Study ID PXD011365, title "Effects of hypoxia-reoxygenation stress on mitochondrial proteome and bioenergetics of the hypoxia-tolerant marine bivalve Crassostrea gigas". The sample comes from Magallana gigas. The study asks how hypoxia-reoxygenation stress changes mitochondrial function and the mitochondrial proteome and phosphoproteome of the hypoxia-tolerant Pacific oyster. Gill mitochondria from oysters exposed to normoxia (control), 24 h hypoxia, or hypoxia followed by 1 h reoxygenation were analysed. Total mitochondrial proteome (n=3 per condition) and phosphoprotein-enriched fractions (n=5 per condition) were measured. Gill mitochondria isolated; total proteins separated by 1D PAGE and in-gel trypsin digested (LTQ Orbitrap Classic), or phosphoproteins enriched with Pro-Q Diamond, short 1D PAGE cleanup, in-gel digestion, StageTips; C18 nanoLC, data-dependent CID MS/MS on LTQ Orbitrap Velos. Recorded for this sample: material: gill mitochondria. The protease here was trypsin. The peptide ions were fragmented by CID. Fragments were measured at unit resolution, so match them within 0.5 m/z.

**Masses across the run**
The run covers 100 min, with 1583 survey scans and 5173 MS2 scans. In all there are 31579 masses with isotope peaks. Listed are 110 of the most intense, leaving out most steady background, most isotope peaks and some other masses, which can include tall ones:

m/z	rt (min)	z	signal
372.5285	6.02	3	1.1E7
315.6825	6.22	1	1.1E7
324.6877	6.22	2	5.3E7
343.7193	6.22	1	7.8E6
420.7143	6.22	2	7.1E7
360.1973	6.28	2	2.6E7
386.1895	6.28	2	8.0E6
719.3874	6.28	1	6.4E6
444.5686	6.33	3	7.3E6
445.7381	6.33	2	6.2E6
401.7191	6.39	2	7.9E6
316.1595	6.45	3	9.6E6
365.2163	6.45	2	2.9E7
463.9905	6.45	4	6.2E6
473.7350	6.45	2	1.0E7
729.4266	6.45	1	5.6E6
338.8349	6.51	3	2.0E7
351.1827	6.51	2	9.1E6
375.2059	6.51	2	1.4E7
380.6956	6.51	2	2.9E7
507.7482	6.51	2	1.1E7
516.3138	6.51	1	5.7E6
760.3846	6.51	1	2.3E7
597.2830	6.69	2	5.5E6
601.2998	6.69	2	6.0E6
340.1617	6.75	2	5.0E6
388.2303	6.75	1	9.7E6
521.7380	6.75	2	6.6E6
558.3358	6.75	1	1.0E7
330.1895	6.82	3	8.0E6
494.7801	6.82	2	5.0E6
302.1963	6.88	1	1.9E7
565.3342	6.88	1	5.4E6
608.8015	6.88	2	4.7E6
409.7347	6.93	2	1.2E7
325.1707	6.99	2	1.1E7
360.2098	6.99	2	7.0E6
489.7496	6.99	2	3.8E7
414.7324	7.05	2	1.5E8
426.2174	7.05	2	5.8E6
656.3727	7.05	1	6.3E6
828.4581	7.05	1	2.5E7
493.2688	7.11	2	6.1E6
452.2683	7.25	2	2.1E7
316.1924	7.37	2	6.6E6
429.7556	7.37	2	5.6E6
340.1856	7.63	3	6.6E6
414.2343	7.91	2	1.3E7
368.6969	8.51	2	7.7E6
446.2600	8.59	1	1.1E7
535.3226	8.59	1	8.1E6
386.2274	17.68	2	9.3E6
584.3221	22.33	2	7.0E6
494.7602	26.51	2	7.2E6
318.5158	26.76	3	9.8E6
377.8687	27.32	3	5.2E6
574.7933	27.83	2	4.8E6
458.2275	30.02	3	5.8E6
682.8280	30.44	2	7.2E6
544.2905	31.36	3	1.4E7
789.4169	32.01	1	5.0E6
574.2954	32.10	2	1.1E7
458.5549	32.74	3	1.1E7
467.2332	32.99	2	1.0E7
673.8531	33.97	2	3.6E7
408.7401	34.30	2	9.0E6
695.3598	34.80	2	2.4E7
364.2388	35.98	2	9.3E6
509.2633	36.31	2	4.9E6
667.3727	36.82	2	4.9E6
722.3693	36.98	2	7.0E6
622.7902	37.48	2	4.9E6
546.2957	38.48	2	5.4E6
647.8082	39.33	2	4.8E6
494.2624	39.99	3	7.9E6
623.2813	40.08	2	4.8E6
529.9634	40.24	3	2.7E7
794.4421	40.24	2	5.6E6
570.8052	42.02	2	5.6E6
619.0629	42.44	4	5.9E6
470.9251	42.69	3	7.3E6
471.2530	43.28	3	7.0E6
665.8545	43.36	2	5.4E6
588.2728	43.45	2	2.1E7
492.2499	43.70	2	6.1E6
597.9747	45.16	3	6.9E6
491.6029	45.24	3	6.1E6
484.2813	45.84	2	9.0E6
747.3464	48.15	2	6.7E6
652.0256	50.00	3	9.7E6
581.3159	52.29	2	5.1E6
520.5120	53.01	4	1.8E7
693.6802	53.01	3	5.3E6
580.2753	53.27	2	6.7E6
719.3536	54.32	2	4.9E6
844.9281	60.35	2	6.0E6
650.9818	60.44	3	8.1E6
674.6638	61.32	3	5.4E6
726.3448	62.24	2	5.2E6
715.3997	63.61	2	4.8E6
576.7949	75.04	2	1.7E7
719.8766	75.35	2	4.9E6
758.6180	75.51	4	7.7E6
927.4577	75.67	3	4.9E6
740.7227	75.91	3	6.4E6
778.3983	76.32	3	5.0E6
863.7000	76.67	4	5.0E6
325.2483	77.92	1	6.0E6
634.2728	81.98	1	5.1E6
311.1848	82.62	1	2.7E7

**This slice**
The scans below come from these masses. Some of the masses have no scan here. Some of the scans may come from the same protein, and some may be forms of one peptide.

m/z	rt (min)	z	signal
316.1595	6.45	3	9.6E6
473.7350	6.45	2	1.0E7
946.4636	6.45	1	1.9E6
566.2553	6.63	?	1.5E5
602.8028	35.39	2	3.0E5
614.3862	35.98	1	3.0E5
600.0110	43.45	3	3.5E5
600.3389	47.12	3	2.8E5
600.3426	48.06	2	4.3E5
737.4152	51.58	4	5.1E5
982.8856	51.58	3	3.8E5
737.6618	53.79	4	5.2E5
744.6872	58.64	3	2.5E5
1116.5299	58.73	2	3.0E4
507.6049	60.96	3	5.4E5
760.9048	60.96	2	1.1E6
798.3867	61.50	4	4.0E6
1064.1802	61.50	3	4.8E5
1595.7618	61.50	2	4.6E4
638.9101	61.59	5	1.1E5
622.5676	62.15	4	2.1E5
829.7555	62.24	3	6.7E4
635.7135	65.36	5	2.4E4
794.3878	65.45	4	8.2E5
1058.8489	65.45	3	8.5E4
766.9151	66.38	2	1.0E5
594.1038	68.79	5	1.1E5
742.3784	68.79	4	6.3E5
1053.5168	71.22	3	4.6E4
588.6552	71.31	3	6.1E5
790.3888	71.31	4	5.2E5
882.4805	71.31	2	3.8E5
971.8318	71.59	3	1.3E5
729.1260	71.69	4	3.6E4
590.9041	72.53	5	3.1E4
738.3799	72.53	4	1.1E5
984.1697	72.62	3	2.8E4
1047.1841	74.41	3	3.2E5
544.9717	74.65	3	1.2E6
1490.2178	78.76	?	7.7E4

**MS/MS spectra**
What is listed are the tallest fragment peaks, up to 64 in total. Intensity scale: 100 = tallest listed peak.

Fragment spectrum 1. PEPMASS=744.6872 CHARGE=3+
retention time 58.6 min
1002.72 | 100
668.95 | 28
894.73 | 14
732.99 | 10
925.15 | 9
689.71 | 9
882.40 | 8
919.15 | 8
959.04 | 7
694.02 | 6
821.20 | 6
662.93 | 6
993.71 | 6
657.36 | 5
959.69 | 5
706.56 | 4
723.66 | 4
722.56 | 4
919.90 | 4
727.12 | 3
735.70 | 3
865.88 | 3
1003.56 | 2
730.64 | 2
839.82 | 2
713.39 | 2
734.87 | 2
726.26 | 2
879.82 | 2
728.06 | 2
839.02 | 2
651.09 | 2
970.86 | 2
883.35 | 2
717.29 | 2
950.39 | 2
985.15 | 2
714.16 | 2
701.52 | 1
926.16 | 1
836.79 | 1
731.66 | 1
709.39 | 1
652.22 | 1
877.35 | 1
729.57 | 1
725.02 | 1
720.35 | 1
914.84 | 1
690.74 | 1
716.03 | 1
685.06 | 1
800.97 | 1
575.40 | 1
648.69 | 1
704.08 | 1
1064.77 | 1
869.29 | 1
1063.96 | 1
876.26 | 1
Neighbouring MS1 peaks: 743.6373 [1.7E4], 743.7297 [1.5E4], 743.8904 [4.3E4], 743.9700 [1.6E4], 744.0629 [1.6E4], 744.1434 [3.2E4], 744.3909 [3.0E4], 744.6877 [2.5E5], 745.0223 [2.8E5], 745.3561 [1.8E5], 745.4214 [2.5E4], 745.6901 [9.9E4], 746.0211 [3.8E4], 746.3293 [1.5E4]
Sequences that fit: {"DISEM(+15.99)SQEFQEAQKALYAK": "90%"}
Fragment matches: y17^3 = 668.95, y15^2 = 894.73, y16^2 = 959.04, y17^2 = 1002.72

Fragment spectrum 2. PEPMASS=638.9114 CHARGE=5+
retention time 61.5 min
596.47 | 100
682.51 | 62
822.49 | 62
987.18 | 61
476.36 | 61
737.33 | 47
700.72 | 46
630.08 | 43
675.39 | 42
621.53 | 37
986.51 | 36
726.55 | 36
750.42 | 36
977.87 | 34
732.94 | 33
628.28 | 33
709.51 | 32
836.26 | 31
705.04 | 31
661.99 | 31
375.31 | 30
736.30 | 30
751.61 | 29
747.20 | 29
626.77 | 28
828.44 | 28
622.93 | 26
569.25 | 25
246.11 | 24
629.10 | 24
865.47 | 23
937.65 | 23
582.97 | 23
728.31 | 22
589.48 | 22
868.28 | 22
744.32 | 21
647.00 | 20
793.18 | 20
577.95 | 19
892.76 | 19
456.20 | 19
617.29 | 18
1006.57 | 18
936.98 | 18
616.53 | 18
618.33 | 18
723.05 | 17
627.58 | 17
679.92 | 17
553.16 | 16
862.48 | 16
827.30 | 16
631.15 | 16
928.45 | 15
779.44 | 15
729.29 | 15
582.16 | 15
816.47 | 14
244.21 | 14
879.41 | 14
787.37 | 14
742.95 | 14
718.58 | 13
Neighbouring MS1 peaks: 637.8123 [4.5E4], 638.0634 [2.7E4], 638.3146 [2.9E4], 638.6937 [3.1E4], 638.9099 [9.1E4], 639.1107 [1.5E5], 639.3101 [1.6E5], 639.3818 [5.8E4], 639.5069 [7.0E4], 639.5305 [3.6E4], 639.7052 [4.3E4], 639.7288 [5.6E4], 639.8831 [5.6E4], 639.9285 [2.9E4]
Sequences that fit: {"STGTGKPM(+15.99)EITGTHTEIDVPSAVEM(+15.99)ITEAR": "90%"}
Fragment matches: b3 or y2 = 246.11, y3 = 375.31, y4 = 476.36, y5 = 589.48, y6 = 736.30, y7 = 865.47, b17^2 = 879.41, b18^2 = 936.98, b19^2 = 986.51

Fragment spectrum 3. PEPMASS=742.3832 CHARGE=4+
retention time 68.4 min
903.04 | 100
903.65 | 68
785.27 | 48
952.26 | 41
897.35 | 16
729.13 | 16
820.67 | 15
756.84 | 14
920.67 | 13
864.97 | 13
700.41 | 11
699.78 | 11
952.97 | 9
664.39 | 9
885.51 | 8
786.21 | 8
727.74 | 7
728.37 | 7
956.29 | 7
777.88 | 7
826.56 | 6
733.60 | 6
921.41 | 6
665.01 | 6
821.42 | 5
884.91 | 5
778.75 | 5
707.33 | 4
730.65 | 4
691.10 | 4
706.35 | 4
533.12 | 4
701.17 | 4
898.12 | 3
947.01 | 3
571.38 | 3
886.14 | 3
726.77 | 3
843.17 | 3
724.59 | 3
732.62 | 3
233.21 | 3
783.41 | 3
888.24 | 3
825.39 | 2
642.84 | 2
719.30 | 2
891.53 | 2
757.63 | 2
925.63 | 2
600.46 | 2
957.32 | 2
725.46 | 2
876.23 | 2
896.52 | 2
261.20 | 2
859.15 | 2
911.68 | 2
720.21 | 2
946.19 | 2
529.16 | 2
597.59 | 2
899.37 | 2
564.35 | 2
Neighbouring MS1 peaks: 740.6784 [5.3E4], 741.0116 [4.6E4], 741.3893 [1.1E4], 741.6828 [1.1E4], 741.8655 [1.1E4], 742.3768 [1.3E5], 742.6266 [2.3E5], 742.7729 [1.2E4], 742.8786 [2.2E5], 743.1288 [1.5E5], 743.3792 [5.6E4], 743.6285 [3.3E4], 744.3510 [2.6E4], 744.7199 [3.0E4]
Sequences that fit: {"M(+15.99)KPGSVIVDLAAEAGGNFETTRPGELYK": "90%"}
Fragment matches: b13^2 = 664.39, b14^2 = 699.78, y6 = 706.35, b16^2 = 756.84, y14^2 = 785.27, y15^2 = 820.67, y16^2 = 884.91, y17^2 = 920.67, b19^2 = 952.26

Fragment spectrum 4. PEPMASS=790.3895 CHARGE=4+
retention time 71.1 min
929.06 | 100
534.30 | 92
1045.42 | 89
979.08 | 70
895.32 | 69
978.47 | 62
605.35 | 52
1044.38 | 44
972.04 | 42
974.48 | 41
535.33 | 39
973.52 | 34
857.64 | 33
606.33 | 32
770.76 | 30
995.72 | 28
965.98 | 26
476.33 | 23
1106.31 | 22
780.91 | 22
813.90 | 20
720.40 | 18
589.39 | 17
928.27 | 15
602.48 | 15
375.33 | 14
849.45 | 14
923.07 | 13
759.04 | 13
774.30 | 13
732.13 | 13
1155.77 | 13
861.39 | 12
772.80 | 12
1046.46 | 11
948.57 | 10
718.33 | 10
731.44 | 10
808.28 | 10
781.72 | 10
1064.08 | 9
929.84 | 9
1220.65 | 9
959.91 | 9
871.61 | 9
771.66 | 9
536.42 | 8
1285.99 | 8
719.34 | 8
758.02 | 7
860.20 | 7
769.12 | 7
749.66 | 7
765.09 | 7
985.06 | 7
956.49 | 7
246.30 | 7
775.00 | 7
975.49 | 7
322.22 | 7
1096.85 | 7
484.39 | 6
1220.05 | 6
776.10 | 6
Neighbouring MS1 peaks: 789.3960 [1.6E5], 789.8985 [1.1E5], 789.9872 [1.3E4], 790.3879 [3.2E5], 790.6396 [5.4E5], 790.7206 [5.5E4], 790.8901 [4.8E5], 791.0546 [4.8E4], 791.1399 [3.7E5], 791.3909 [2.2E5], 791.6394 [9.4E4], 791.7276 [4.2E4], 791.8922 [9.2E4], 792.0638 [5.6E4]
Against scan 2, this peptide measures about 31.99 Da lighter. Shared peaks include that scan's y3, y4 and y5.
Sequences that fit: {"STGTGKPMEITGTHTEIDVPSAVEMITEAR": "90%"}
Fragment matches: y3 = 375.33, y4 = 476.33, y5 = 589.39, y11^2 = 602.48, y6 = 720.40, b23^3 = 770.76, b24^3 = 813.90, y7 = 849.45, b25^3 = 857.64, a9 = 861.39, b17^2 = 871.61, b26^3 = 895.32, b18^2 or b27^3 = 929.06, y8 = 948.57, y27^3 or b28^3 = 972.04, b19^2 = 978.47, b29^3 = 995.72, b22^2 = 1106.31, b23^2 = 1155.77, b24^2 = 1220.05, b25^2 = 1285.99

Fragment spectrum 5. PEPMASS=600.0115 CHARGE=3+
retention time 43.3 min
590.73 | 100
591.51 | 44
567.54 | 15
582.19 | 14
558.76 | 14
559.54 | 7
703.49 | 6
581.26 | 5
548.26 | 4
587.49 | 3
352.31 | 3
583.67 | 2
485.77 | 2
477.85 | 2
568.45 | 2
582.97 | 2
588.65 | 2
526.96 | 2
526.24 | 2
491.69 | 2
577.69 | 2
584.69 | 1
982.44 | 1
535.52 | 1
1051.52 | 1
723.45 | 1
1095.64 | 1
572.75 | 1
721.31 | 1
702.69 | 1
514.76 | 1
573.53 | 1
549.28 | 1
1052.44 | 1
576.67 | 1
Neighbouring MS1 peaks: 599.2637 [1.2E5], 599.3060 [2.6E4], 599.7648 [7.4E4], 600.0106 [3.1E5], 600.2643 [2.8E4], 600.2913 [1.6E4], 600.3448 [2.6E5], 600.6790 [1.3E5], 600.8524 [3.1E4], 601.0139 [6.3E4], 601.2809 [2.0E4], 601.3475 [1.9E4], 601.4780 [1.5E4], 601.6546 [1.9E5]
Sequences that fit: {"GSIVVQNGQVLPPAPPPK": "60%"}
Fragment matches: y7^2 = 352.31, b11^2 = 548.26, b6-17 = 567.54, b6-17 M+1 = 568.45, y7 = 703.49

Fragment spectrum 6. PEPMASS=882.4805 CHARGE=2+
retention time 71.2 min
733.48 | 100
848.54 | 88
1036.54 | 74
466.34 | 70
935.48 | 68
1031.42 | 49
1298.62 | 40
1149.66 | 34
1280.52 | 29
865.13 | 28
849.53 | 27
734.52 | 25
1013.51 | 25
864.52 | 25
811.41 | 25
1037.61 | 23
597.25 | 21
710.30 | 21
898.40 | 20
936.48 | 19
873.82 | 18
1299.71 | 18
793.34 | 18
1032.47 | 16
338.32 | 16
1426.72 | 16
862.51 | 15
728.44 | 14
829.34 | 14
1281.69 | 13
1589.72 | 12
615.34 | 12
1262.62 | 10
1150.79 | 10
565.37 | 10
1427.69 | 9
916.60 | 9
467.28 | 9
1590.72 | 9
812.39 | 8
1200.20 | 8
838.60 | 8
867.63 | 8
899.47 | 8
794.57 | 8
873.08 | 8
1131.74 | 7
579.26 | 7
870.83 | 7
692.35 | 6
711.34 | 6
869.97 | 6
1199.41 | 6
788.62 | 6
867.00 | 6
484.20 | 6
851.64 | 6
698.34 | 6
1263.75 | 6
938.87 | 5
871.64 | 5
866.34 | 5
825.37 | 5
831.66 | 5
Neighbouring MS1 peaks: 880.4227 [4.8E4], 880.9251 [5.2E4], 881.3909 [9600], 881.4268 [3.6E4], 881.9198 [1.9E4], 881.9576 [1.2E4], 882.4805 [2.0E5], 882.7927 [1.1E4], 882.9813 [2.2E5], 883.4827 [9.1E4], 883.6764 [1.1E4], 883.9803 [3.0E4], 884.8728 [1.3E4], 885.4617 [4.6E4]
Sequences that fit: {"ITISSLLTSDPAVQYR": "99%"}
Fragment matches: y2 = 338.32, y3 = 466.34, y3 M+1 = 467.28, b5-18 = 484.20, y4 = 565.37, b6 = 615.34, b7 = 728.44, y6 = 733.48, y6 M+1 = 734.52, y7 = 848.54, y7 M+1 = 849.53, prec-18^2 = 873.82, b9 = 916.60, y8 = 935.48, y8 M+1 = 936.48, y9 = 1036.54, y9 M+1 = 1037.61, y10-18 = 1131.74, y10 = 1149.66, y10 M+1 = 1150.79, y11 = 1262.62, y11 M+1 = 1263.75, b13 = 1298.62, b13 M+1 = 1299.71, b14 = 1426.72, b14 M+1 = 1427.69

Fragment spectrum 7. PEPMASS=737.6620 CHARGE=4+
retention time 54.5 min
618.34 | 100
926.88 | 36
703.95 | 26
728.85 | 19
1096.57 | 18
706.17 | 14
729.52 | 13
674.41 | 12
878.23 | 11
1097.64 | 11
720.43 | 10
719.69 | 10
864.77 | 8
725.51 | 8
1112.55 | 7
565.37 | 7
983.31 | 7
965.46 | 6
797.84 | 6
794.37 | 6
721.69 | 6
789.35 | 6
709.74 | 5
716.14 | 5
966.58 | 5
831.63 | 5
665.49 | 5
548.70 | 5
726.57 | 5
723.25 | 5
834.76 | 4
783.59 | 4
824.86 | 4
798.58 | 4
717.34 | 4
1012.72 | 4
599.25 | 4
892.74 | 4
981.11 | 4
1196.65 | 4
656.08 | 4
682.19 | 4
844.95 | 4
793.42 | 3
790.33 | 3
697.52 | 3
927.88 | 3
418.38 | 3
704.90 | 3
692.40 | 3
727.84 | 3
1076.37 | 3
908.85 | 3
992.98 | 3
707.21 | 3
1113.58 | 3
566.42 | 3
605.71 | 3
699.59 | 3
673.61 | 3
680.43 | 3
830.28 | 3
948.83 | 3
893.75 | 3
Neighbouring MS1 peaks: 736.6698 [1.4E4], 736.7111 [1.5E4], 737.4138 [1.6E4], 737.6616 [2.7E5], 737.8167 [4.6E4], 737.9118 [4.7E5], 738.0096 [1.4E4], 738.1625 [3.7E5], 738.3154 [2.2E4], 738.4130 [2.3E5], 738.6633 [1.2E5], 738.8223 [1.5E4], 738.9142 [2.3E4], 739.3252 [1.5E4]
Sequences that fit: {"GSIVVQN(+0.98)GQVLPPAPPPKLDAAPAAAAAPTK": "45%"}
Fragment matches: y20^3 = 618.34, y19^2 = 878.23, y20^2 = 926.88, b10-18 = 965.46, b11 or y23^2 = 1096.57

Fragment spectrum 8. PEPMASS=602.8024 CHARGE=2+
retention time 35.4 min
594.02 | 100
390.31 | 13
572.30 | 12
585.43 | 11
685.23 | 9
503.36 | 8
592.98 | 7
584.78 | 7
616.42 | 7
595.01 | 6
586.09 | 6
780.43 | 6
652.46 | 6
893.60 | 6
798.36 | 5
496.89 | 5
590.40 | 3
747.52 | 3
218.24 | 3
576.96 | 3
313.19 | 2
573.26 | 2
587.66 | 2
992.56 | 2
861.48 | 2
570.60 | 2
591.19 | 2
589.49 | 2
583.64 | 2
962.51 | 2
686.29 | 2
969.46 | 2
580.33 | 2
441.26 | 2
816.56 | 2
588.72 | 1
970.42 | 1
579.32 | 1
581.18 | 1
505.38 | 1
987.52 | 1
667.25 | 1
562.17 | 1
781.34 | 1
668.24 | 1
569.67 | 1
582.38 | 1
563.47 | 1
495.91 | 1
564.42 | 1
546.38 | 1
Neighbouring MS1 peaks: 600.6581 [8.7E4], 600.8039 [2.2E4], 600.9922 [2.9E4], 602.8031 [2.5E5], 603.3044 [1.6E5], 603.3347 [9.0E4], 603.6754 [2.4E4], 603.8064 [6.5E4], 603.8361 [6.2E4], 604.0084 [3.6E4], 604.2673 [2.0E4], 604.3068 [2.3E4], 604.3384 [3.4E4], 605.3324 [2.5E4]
Sequences that fit: {"QNTNMLLGDAK": "99%"}
Fragment matches: y2 = 218.24, y4 = 390.31, y5 = 503.36, b5-17 = 572.30, b5-17 M+1 = 573.26, prec-18^2 = 594.02, y6 = 616.42, b6-17 = 685.23, b6-17 M+1 = 686.29, y7 = 747.52, b7-17 = 798.36

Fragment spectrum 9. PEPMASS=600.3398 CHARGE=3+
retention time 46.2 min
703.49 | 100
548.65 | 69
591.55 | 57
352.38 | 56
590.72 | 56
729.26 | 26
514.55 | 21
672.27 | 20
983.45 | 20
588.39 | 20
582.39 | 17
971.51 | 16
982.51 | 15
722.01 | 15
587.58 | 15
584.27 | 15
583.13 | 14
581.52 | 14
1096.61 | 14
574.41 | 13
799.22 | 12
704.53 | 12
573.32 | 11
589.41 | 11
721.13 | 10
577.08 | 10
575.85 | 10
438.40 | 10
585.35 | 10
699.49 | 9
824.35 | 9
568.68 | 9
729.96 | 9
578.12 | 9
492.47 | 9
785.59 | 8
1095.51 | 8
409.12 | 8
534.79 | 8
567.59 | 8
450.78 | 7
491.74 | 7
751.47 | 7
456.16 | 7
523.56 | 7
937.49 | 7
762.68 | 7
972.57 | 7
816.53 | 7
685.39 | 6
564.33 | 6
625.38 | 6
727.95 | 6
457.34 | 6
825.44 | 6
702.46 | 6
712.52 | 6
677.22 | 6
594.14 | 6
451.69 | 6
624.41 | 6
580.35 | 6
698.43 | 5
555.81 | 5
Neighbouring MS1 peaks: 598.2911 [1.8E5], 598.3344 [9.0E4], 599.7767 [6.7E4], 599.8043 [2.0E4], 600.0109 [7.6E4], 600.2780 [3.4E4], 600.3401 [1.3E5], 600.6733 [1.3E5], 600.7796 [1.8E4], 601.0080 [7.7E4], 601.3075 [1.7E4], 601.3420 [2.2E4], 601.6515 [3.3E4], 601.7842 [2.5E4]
Sequences that fit: {"GSIVVQN(+0.98)GQVLPPAPPPK": "75%", "GSIVVQNGQ(+0.98)VLPPAPPPK": "5%"}
Fragment matches for the leading candidate: y7^2 = 352.38, b5 = 456.16, b10^2 = 492.47, b11^2 = 548.65, b6 = 584.27, y6-18 or b12-18^2 = 588.39, y13^2 or b14-18^2 = 672.27, y7-18 = 685.39, b7 = 699.49, y7 = 703.49, y7 M+1 = 704.53, y14^2 = 722.01, b15^2 = 729.96, y8 = 816.53, b10 = 983.45, b11 = 1096.61

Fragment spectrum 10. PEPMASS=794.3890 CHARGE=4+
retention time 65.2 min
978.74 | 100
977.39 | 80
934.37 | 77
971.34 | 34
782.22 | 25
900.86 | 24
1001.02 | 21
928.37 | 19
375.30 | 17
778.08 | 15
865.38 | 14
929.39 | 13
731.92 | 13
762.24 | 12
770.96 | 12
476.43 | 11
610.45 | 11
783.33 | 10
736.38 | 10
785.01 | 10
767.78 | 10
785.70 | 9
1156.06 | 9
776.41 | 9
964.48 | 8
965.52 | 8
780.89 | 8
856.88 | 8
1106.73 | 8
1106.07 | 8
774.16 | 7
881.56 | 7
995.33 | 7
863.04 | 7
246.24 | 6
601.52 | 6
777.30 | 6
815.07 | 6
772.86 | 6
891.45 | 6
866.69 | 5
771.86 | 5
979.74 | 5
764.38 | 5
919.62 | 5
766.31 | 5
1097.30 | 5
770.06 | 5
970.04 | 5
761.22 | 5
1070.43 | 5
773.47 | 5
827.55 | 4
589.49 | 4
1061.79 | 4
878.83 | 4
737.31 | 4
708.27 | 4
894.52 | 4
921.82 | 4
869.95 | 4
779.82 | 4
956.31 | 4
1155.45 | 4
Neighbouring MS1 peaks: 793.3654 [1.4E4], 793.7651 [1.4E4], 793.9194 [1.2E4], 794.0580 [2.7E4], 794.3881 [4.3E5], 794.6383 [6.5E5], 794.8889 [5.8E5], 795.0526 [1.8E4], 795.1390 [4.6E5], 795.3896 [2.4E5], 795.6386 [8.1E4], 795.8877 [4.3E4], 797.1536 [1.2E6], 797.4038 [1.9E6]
Against scan 2, this peptide measures about 15.99 Da lighter. Shared peaks include scan 2's y3, y4, y5, y6 and y7. Moved by the same mass, divided by the ion's charge: that scan's b19^2 to 978.74.
Sequences that fit: {"STGTGKPMEITGTHTEIDVPSAVEM(+15.99)ITEAR": "99%"}
Fragment matches: y3 = 375.30, y4 = 476.43, y5 = 589.49, y11^2 = 610.45, y6 = 736.38, y6 M+1 = 737.31, b23^3 = 770.96, b16^2 = 815.07, y7 = 865.38, b27^3 = 934.37, y8 = 964.48, y27-18^3 or b28-18^3 = 971.34, y27^3 or b28^3 = 977.39, b19^2 = 978.74, b29^3 = 1001.02, b21^2 = 1070.43, b22^2 = 1106.07, b23^2 = 1156.06

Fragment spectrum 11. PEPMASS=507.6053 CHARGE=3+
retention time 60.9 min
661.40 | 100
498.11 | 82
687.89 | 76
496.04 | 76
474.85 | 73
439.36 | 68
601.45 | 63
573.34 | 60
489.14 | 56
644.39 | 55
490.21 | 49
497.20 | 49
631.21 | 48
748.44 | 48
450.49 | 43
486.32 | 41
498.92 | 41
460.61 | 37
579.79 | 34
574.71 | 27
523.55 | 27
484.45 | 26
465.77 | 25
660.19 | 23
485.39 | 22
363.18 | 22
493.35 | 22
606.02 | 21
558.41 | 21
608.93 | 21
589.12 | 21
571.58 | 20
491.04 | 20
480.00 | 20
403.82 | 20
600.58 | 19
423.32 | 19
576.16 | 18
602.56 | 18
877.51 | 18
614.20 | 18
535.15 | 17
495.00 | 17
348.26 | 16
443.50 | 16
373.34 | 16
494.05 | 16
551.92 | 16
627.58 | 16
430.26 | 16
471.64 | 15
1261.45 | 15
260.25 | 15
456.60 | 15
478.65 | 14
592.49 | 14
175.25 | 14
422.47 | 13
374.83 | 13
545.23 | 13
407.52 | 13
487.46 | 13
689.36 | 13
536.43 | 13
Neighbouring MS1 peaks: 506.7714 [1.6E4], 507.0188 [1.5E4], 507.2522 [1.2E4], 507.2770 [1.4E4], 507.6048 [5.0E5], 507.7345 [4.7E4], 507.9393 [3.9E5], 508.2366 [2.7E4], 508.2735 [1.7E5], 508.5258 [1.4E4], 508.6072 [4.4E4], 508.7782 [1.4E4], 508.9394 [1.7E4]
Sequences that fit: {"AQYPIAEM(+15.99)VELLK": "99%"}
Fragment matches: y2 = 260.25, b3 = 363.18, y3 = 373.34, y6^2 = 374.83, y7-18^2 = 430.26, y7^2 = 439.36, b8^2 = 460.61, y8-18^2 = 465.77, y8^2 = 474.85, b5 = 573.34, b10^2 = 574.71, y10^2 = 579.79, y5 = 601.45, y5 M+1 = 602.56, b11^2 = 631.21, b6 = 644.39, y11^2 = 661.40, b12^2 = 687.89, y6 = 748.44, y7 = 877.51

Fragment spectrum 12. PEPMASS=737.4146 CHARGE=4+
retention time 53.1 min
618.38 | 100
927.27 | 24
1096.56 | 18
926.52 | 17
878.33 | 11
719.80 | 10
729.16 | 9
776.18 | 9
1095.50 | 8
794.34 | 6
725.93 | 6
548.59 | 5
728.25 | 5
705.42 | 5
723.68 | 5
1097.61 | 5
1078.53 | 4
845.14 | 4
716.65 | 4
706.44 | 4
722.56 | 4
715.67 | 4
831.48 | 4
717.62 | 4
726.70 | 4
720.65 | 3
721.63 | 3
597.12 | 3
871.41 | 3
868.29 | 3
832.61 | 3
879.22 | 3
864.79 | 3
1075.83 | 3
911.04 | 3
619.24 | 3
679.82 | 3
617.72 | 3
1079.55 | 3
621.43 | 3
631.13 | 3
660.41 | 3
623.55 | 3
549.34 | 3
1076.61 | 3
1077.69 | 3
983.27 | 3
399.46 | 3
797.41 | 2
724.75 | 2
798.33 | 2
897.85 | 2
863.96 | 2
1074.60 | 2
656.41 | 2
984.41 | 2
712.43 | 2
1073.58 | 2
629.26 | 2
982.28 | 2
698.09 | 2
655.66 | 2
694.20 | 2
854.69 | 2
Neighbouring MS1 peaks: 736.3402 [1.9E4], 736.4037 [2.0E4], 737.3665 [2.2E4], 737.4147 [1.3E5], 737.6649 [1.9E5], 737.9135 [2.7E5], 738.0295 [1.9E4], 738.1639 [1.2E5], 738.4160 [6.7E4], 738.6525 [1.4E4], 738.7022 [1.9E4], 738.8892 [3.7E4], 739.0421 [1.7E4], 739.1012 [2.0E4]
Sequences that fit: {"GSIVVQNGQVLPPAPPPKLDAAPAAAAAPTK": "90%"}
Fragment matches: y20^3 = 618.38, b15^2 = 729.16, y9 = 797.41, y19^2 = 878.33, y20^2 = 926.52, b11 = 1095.50, y23^2 = 1096.56

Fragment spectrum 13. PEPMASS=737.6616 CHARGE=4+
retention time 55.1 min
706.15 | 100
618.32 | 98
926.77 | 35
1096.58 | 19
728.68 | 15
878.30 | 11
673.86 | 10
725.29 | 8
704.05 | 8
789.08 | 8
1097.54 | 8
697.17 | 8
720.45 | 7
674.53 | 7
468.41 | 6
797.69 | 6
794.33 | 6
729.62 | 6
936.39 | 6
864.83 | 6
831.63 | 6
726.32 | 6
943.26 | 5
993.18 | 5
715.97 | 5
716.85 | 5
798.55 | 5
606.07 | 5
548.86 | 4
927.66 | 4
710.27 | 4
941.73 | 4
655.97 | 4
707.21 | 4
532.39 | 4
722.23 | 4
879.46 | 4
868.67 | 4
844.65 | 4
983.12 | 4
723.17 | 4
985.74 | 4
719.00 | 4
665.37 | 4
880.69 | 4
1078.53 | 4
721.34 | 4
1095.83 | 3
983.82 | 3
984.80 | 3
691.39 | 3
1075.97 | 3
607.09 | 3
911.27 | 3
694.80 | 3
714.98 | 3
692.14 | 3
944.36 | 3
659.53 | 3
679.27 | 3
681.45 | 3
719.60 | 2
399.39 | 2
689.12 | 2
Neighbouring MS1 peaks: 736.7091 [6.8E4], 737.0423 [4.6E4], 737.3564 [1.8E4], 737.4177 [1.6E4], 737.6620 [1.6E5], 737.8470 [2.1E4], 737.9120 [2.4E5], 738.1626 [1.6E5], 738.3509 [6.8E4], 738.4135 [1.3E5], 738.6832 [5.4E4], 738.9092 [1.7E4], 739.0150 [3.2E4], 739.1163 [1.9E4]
Against scan 12, the neutral mass is about 0.99 Da heavier. Recurring here: that scan's y19^2, y20^2 and y20^3.
Sequences that fit: {"GSIVVQN(+0.98)GQVLPPAPPPKLDAAPAAAAAPTK": "65%"}
Fragment matches: y20^3 = 618.32, y19^2 = 878.30, y20^2 = 926.77, b11 or y23^2 = 1096.58

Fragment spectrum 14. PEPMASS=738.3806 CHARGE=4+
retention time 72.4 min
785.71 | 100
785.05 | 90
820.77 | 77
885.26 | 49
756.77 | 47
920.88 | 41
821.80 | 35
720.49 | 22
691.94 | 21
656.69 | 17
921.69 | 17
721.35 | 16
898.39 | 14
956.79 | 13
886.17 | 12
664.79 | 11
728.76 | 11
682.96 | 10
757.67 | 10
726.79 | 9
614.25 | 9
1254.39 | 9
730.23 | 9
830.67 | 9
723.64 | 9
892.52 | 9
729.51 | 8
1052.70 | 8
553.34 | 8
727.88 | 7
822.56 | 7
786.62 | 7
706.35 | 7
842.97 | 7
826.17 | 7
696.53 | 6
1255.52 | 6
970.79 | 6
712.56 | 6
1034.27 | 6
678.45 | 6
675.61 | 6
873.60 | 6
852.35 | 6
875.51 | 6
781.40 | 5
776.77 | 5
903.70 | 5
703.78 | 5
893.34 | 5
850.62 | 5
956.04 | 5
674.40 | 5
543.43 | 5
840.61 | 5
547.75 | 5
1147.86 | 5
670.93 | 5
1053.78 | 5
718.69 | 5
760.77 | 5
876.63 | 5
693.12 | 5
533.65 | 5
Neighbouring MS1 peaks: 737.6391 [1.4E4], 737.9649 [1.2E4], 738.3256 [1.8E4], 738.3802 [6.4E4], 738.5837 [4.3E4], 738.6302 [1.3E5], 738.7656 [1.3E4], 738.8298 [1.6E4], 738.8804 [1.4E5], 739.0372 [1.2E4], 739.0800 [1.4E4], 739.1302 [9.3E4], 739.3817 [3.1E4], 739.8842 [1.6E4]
Compared with scan 3, this peptide measures about 16.01 Da lighter. The peaks in common include scan 3's y6, y14^2, y15^2, y16^2 and y17^2. Moved by the same mass, divided by the ion's charge: that scan's b13^2 to 656.69, b14^2 to 691.94.
Sequences that fit: {"MKPGSVIVDLAAEAGGNFETTRPGELYK": "90%"}
Fragment matches: y17^3 = 614.25, b13^2 = 656.69, b14-18^2 = 682.96, b14^2 = 691.94, y6 = 706.35, b15^2 = 720.49, y13^2 = 756.77, y14^2 = 785.05, y15^2 = 820.77, y16^2 = 885.26, y17^2 = 920.88, y18^2 = 956.04

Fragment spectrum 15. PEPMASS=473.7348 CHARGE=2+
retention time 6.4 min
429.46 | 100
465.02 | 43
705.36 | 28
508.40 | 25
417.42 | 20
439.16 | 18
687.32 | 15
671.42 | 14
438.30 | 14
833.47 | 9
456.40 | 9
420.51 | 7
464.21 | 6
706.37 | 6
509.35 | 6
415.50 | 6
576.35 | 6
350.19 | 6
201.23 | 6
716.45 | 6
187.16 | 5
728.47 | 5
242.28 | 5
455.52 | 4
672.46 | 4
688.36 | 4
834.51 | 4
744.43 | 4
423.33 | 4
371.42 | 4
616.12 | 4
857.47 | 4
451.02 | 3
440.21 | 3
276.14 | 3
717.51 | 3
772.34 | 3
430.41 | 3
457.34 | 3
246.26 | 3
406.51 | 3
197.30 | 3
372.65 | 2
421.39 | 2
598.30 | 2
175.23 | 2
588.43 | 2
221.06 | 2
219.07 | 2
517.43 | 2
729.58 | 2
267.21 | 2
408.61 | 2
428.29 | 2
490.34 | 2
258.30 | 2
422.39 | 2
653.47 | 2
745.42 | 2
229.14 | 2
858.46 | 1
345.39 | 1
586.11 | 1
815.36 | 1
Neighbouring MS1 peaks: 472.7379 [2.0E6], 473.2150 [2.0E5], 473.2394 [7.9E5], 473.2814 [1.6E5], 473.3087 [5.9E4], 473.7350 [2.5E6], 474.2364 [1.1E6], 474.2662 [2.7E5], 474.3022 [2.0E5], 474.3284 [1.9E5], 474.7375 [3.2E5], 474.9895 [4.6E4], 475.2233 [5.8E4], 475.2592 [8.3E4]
Sequences that fit: {"IKEHYGEA": "99%"}
Fragment matches: y2-18 = 201.23, b2 = 242.28, y3 = 276.14, b3 = 371.42, y7^2 = 417.42, b7^2 = 429.46, y4 = 439.16, y4 M+1 = 440.21, prec-18^2 = 465.02, b4 = 508.40, b4 M+1 = 509.35, y5 = 576.35, b5-18 = 653.47, b5 = 671.42, b5 M+1 = 672.46, y6-18 = 687.32, y6-18 M+1 = 688.36, y6 = 705.36, y6 M+1 = 706.37, b6 = 728.47, b6 M+1 = 729.58, y7 = 833.47, y7 M+1 = 834.51, b7 = 857.47, b7 M+1 = 858.46

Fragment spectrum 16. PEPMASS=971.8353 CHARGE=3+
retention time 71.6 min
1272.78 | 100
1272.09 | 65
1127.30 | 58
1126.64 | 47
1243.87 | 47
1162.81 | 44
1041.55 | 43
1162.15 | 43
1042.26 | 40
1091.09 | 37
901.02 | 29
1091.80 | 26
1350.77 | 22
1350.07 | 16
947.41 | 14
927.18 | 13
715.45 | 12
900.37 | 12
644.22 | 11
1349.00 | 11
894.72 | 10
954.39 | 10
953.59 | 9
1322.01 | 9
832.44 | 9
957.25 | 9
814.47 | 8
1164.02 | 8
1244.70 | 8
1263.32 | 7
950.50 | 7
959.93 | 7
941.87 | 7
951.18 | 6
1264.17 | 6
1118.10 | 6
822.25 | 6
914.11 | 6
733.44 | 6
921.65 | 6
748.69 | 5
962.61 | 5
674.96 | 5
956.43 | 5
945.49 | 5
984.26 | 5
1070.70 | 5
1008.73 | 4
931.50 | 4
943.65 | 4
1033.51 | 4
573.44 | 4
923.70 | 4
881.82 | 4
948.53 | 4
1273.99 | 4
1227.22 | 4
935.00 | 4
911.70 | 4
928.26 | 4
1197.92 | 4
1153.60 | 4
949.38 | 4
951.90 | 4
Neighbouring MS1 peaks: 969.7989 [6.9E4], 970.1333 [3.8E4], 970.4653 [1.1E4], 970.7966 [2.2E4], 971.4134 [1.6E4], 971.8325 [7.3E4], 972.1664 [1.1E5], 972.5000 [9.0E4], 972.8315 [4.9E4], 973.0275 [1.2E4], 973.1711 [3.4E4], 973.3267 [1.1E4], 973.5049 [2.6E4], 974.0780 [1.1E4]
Sequences that fit: {"TLGVGYAAVDNPIFFKQNTNM(+15.99)LLGDAK": "99%"}
Fragment matches: b6-18 = 573.44, b8-18 = 715.45, b8 = 733.44, y13^2 = 748.69, b9-18 = 814.47, y14^2 = 822.25, b9 = 832.44, b17^2 = 911.70, y16^2 = 927.18, b10 = 947.41, b10 M+1 = 948.53, y17^2 = 984.26, y18^2 = 1041.55, y19^2 = 1091.09, y20^2 = 1126.64, y21^2 = 1162.15, y22^2 = 1243.87, y23^2 = 1272.09, y24^2 = 1322.01, b25^2 or y12 = 1349.00, y25^2 = 1350.07

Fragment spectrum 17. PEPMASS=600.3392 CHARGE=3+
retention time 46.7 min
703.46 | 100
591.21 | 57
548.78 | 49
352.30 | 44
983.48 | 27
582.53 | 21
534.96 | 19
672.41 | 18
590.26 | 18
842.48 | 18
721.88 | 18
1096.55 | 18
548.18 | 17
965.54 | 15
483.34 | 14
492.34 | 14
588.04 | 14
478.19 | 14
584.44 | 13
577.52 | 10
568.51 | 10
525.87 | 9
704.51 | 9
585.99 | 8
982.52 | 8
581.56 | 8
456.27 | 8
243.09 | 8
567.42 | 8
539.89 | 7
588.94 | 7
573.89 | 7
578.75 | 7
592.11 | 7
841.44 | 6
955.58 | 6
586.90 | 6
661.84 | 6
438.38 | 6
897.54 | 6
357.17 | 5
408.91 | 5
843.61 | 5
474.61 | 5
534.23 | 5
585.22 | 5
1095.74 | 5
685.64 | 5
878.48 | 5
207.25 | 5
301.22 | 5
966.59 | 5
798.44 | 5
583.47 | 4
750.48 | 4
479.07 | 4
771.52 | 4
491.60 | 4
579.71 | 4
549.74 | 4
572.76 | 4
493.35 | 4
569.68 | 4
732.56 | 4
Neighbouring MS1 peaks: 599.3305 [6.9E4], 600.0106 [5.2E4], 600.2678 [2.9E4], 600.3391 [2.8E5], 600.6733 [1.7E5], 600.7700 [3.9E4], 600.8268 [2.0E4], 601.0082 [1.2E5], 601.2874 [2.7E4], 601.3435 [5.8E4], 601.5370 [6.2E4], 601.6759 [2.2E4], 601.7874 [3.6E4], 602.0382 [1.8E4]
Sequences that fit: {"GSIVVQN(+0.98)GQVLPPAPPPK": "80%"}
Fragment matches: y7^2 = 352.30, b4 = 357.17, b5 = 456.27, b10-18^2 = 483.34, b10^2 or y5-17 = 492.34, b11^2 = 548.78, b6-17 = 567.42, b6 = 584.44, y13^2 or b14-18^2 = 672.41, y7 = 703.46, y7 M+1 = 704.51, y14^2 = 721.88, y15^2 = 771.52, y8-18 = 798.44, b10-18 = 965.54, b10-18 M+1 = 966.59, b10 = 983.48, b11 = 1096.55

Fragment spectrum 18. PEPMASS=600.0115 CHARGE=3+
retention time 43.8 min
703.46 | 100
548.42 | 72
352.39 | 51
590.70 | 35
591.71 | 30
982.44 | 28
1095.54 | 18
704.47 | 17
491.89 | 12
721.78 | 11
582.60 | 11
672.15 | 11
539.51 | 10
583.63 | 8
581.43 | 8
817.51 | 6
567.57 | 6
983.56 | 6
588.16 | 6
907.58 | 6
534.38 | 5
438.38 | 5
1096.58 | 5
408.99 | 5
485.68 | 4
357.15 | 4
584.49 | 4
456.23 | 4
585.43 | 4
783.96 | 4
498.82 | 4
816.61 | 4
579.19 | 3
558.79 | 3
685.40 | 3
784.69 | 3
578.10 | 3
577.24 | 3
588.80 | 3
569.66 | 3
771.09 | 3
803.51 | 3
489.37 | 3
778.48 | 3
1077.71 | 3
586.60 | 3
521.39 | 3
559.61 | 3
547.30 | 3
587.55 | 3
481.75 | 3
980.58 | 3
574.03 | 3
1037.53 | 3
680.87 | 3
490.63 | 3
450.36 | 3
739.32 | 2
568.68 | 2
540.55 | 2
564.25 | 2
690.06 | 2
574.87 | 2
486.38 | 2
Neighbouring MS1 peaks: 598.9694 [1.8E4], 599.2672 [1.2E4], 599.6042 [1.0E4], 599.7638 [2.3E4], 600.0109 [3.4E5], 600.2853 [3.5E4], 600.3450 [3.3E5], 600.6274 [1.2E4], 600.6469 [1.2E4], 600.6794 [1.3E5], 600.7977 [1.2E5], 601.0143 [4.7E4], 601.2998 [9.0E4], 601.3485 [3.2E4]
Sequences that fit: {"GSIVVQNGQVLPPAPPPK": "90%"}
Fragment matches: y7^2 = 352.39, b4 = 357.15, b5 = 456.23, b10^2 = 491.89, b11-18^2 = 539.51, b11^2 = 548.42, y13^2 or b14-18^2 = 672.15, y7 = 703.46, y7 M+1 = 704.47, y14^2 = 721.78, y15^2 = 771.09, y8 = 816.61, b10 = 982.44, b10 M+1 = 983.56, b11 = 1095.54, b11 M+1 = 1096.58

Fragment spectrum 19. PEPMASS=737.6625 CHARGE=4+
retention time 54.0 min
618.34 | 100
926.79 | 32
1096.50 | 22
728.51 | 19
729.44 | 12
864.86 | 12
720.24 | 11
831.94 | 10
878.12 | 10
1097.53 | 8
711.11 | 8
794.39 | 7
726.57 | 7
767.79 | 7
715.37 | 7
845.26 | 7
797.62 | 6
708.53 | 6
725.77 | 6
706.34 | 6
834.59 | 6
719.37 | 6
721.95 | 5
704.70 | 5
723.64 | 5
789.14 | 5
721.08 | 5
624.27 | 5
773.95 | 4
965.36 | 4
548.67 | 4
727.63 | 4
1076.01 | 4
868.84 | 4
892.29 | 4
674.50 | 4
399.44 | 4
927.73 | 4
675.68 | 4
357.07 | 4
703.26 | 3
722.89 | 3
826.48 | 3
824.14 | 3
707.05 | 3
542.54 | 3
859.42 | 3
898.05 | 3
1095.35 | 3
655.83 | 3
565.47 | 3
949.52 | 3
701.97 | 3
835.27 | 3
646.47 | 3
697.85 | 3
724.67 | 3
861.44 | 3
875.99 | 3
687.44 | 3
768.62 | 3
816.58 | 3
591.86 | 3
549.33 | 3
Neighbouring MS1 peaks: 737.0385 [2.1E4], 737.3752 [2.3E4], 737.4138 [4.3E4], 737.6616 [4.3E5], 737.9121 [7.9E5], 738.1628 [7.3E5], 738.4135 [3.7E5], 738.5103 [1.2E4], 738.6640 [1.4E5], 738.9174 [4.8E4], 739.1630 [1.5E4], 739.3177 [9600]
Sequences that fit: not identified

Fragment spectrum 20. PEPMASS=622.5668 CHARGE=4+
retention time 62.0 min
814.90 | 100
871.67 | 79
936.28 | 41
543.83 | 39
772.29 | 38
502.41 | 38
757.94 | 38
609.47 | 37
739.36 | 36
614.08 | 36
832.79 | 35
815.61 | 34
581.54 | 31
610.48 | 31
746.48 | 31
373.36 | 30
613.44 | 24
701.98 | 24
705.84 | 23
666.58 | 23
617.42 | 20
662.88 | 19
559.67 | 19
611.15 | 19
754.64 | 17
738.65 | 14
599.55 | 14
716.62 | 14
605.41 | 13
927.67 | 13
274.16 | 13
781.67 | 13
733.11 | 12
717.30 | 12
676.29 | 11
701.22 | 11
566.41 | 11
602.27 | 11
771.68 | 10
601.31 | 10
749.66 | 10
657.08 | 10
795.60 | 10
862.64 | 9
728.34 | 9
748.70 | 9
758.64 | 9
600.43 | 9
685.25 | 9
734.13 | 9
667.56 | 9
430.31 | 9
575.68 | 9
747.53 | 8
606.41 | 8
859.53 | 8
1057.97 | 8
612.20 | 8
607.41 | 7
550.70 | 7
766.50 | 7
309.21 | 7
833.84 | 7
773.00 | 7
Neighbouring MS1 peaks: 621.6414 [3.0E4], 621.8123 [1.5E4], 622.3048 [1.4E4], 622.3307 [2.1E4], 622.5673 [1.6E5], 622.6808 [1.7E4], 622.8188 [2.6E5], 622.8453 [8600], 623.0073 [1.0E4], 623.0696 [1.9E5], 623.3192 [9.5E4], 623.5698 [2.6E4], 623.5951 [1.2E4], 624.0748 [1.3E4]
Sequences that fit: {"LLLSM(+15.99)GEKDHFNINLEDEVVR": "99%"}
Fragment matches: y2 = 274.16, y5^2 = 309.21, y3 = 373.36, y7^2 or b11^3 = 430.31, y4 = 502.41, b14^3 or y9^2 = 543.83, b15^3 = 581.54, y10^2 = 601.31, b6-18 = 613.44, y5 = 617.42, y6 = 746.48, y6 M+1 = 747.53, y19^3 = 754.64, b13^2 = 757.94, b14^2 = 814.90, y7 = 859.53, b15-18^2 = 862.64, b15^2 = 871.67, b16^2 = 936.28, b18^2 = 1057.97

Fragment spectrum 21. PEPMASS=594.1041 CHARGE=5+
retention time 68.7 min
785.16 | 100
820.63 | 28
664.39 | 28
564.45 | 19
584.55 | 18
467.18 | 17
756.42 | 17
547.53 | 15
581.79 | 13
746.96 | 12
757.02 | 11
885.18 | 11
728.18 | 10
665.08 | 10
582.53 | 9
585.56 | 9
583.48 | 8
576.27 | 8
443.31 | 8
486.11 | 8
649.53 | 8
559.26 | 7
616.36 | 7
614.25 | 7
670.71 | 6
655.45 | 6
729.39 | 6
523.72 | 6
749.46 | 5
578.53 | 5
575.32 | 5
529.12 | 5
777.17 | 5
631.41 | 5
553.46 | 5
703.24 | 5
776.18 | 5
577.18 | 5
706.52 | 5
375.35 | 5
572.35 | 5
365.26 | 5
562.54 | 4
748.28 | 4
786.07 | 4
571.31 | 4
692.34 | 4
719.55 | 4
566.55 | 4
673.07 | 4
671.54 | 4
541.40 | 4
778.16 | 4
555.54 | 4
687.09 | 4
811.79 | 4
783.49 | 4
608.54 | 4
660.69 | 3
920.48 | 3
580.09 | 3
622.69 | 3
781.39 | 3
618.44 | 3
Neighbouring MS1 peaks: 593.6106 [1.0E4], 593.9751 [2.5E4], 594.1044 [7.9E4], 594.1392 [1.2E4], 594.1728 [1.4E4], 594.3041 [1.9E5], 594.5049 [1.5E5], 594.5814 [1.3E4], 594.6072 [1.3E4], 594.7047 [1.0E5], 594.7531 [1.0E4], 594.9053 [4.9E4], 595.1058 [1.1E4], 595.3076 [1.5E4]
The same neutral mass as scan 3, in a different charge state and at about the same time. The peaks in common include that scan's b13^2, b16^2, y6, y14^2, y15^2 and y16^2.
Sequences that fit: {"M(+15.99)KPGSVIVDLAAEAGGNFETTRPGELYK": "90%"}
Fragment matches: y15^3 = 547.53, b11^2 = 564.45, b6 = 616.36, b13^2 = 664.39, y6 = 706.52, b15^2 or y12^2 = 728.18, y21^3 = 746.96, y13^2 = 756.42, b16^2 = 757.02, y14^2 = 785.16, y15^2 = 820.63, y16^2 = 885.18

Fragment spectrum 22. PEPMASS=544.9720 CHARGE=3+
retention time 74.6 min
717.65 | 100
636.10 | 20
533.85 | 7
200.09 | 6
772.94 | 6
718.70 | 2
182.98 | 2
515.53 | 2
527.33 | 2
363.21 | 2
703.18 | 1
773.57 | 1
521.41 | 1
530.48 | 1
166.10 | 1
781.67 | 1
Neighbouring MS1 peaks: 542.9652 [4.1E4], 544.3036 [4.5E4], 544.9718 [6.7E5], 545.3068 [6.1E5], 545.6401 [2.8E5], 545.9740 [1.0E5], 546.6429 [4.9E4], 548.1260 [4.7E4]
Relative to scan 11, this peptide measures about 112.10 Da heavier. Recurring here: that scan's b3. Moved by the same mass, divided by the ion's charge: that scan's y10^2 to 636.10 (y11^2 here), y11^2 to 717.65 (y12^2 here).
Sequences that fit: {"AQYPIAEMVELLKK": "90%"}
Fragment matches: b2-17 = 182.98, b2 = 200.09, b3 = 363.21, y11^2 = 636.10, y12^2 = 717.65

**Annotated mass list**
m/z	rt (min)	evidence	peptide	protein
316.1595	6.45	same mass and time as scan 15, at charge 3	IKEHYGEA	NAD(P) transhydrogenase, mitochondrial (K1QU53)
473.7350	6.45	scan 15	IKEHYGEA	NAD(P) transhydrogenase, mitochondrial (K1QU53)
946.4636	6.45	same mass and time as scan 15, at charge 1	IKEHYGEA	NAD(P) transhydrogenase, mitochondrial (K1QU53)
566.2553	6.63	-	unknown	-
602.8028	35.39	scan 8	QNTNMLLGDAK	NAD(P) transhydrogenase, mitochondrial (K1QU53)
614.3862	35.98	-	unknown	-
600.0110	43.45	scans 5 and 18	GSIVVQNGQVLPPAPPPK	NAD(P) transhydrogenase, mitochondrial (K1QU53)
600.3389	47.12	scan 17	GSIVVQN(+0.98)GQVLPPAPPPK (uncertain)	NAD(P) transhydrogenase, mitochondrial (K1QU53), if the peptide is right
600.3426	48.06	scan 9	GSIVVQN(+0.98)GQVLPPAPPPK (uncertain)	NAD(P) transhydrogenase, mitochondrial (K1QU53), if the peptide is right
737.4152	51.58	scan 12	GSIVVQNGQVLPPAPPPKLDAAPAAAAAPTK	NAD(P) transhydrogenase, mitochondrial (K1QU53)
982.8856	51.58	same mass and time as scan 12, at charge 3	GSIVVQNGQVLPPAPPPKLDAAPAAAAAPTK	NAD(P) transhydrogenase, mitochondrial (K1QU53)
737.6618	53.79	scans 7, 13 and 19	GSIVVQN(+0.98)GQVLPPAPPPKLDAAPAAAAAPTK (uncertain)	NAD(P) transhydrogenase, mitochondrial (K1QU53), if the peptide is right
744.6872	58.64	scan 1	DISEM(+15.99)SQEFQEAQKALYAK	NAD(P) transhydrogenase, mitochondrial (K1QU53)
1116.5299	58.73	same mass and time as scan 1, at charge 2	DISEM(+15.99)SQEFQEAQKALYAK	NAD(P) transhydrogenase, mitochondrial (K1QU53)
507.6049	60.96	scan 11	AQYPIAEM(+15.99)VELLK	NAD(P) transhydrogenase, mitochondrial (K1QU53)
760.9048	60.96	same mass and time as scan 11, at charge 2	AQYPIAEM(+15.99)VELLK	NAD(P) transhydrogenase, mitochondrial (K1QU53)
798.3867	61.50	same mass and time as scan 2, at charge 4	STGTGKPM(+15.99)EITGTHTEIDVPSAVEM(+15.99)ITEAR	NAD(P) transhydrogenase, mitochondrial (K1QU53)
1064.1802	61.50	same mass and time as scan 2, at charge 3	STGTGKPM(+15.99)EITGTHTEIDVPSAVEM(+15.99)ITEAR	NAD(P) transhydrogenase, mitochondrial (K1QU53)
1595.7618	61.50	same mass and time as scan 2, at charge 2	STGTGKPM(+15.99)EITGTHTEIDVPSAVEM(+15.99)ITEAR	NAD(P) transhydrogenase, mitochondrial (K1QU53)
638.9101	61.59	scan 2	STGTGKPM(+15.99)EITGTHTEIDVPSAVEM(+15.99)ITEAR	NAD(P) transhydrogenase, mitochondrial (K1QU53)
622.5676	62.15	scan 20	LLLSM(+15.99)GEKDHFNINLEDEVVR	NAD(P) transhydrogenase, mitochondrial (K1QU53)
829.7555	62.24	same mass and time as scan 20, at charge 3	LLLSM(+15.99)GEKDHFNINLEDEVVR	NAD(P) transhydrogenase, mitochondrial (K1QU53)
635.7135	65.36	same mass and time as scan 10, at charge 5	STGTGKPMEITGTHTEIDVPSAVEM(+15.99)ITEAR	NAD(P) transhydrogenase, mitochondrial (K1QU53)
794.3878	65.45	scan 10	STGTGKPMEITGTHTEIDVPSAVEM(+15.99)ITEAR	NAD(P) transhydrogenase, mitochondrial (K1QU53)
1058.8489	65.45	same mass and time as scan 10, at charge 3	STGTGKPMEITGTHTEIDVPSAVEM(+15.99)ITEAR	NAD(P) transhydrogenase, mitochondrial (K1QU53)
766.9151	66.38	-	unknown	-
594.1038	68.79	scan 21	M(+15.99)KPGSVIVDLAAEAGGNFETTRPGELYK	NAD(P) transhydrogenase, mitochondrial (K1QU53)
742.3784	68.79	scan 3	M(+15.99)KPGSVIVDLAAEAGGNFETTRPGELYK	NAD(P) transhydrogenase, mitochondrial (K1QU53)
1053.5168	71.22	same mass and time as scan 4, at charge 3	STGTGKPMEITGTHTEIDVPSAVEMITEAR	NAD(P) transhydrogenase, mitochondrial (K1QU53)
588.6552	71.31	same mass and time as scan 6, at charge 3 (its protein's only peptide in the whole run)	ITISSLLTSDPAVQYR	Cadherin domain-containing protein (A0A8W8I4S0) (rests on one peptide)
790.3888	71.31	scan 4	STGTGKPMEITGTHTEIDVPSAVEMITEAR	NAD(P) transhydrogenase, mitochondrial (K1QU53)
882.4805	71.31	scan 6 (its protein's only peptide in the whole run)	ITISSLLTSDPAVQYR	Cadherin domain-containing protein (A0A8W8I4S0) (rests on one peptide)
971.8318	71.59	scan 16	TLGVGYAAVDNPIFFKQNTNM(+15.99)LLGDAK	NAD(P) transhydrogenase, mitochondrial (K1QU53)
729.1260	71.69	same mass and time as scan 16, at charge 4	TLGVGYAAVDNPIFFKQNTNM(+15.99)LLGDAK	NAD(P) transhydrogenase, mitochondrial (K1QU53)
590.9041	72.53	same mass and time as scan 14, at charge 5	MKPGSVIVDLAAEAGGNFETTRPGELYK	NAD(P) transhydrogenase, mitochondrial (K1QU53)
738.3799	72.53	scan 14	MKPGSVIVDLAAEAGGNFETTRPGELYK	NAD(P) transhydrogenase, mitochondrial (K1QU53)
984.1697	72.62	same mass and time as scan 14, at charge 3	MKPGSVIVDLAAEAGGNFETTRPGELYK	NAD(P) transhydrogenase, mitochondrial (K1QU53)
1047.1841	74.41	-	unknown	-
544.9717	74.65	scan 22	AQYPIAEMVELLKK	NAD(P) transhydrogenase, mitochondrial (K1QU53)
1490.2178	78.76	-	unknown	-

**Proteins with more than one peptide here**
- Scans 1, 2, 3, 4, 8, 10, 11, 12, 14, 15, 16, 18, 20, 21 and 22: 11 peptides of NAD(P) transhydrogenase, mitochondrial (CGI_10012611, K1QU53, Magallana gigas). These scans cover residues 481-499, 530-557, 588-639, 1078-1107, 1122-1135, 1226-1252 and 1262-1269 of its 1269 residues. Scans 5, 7, 9, 13 and 17 may belong here too.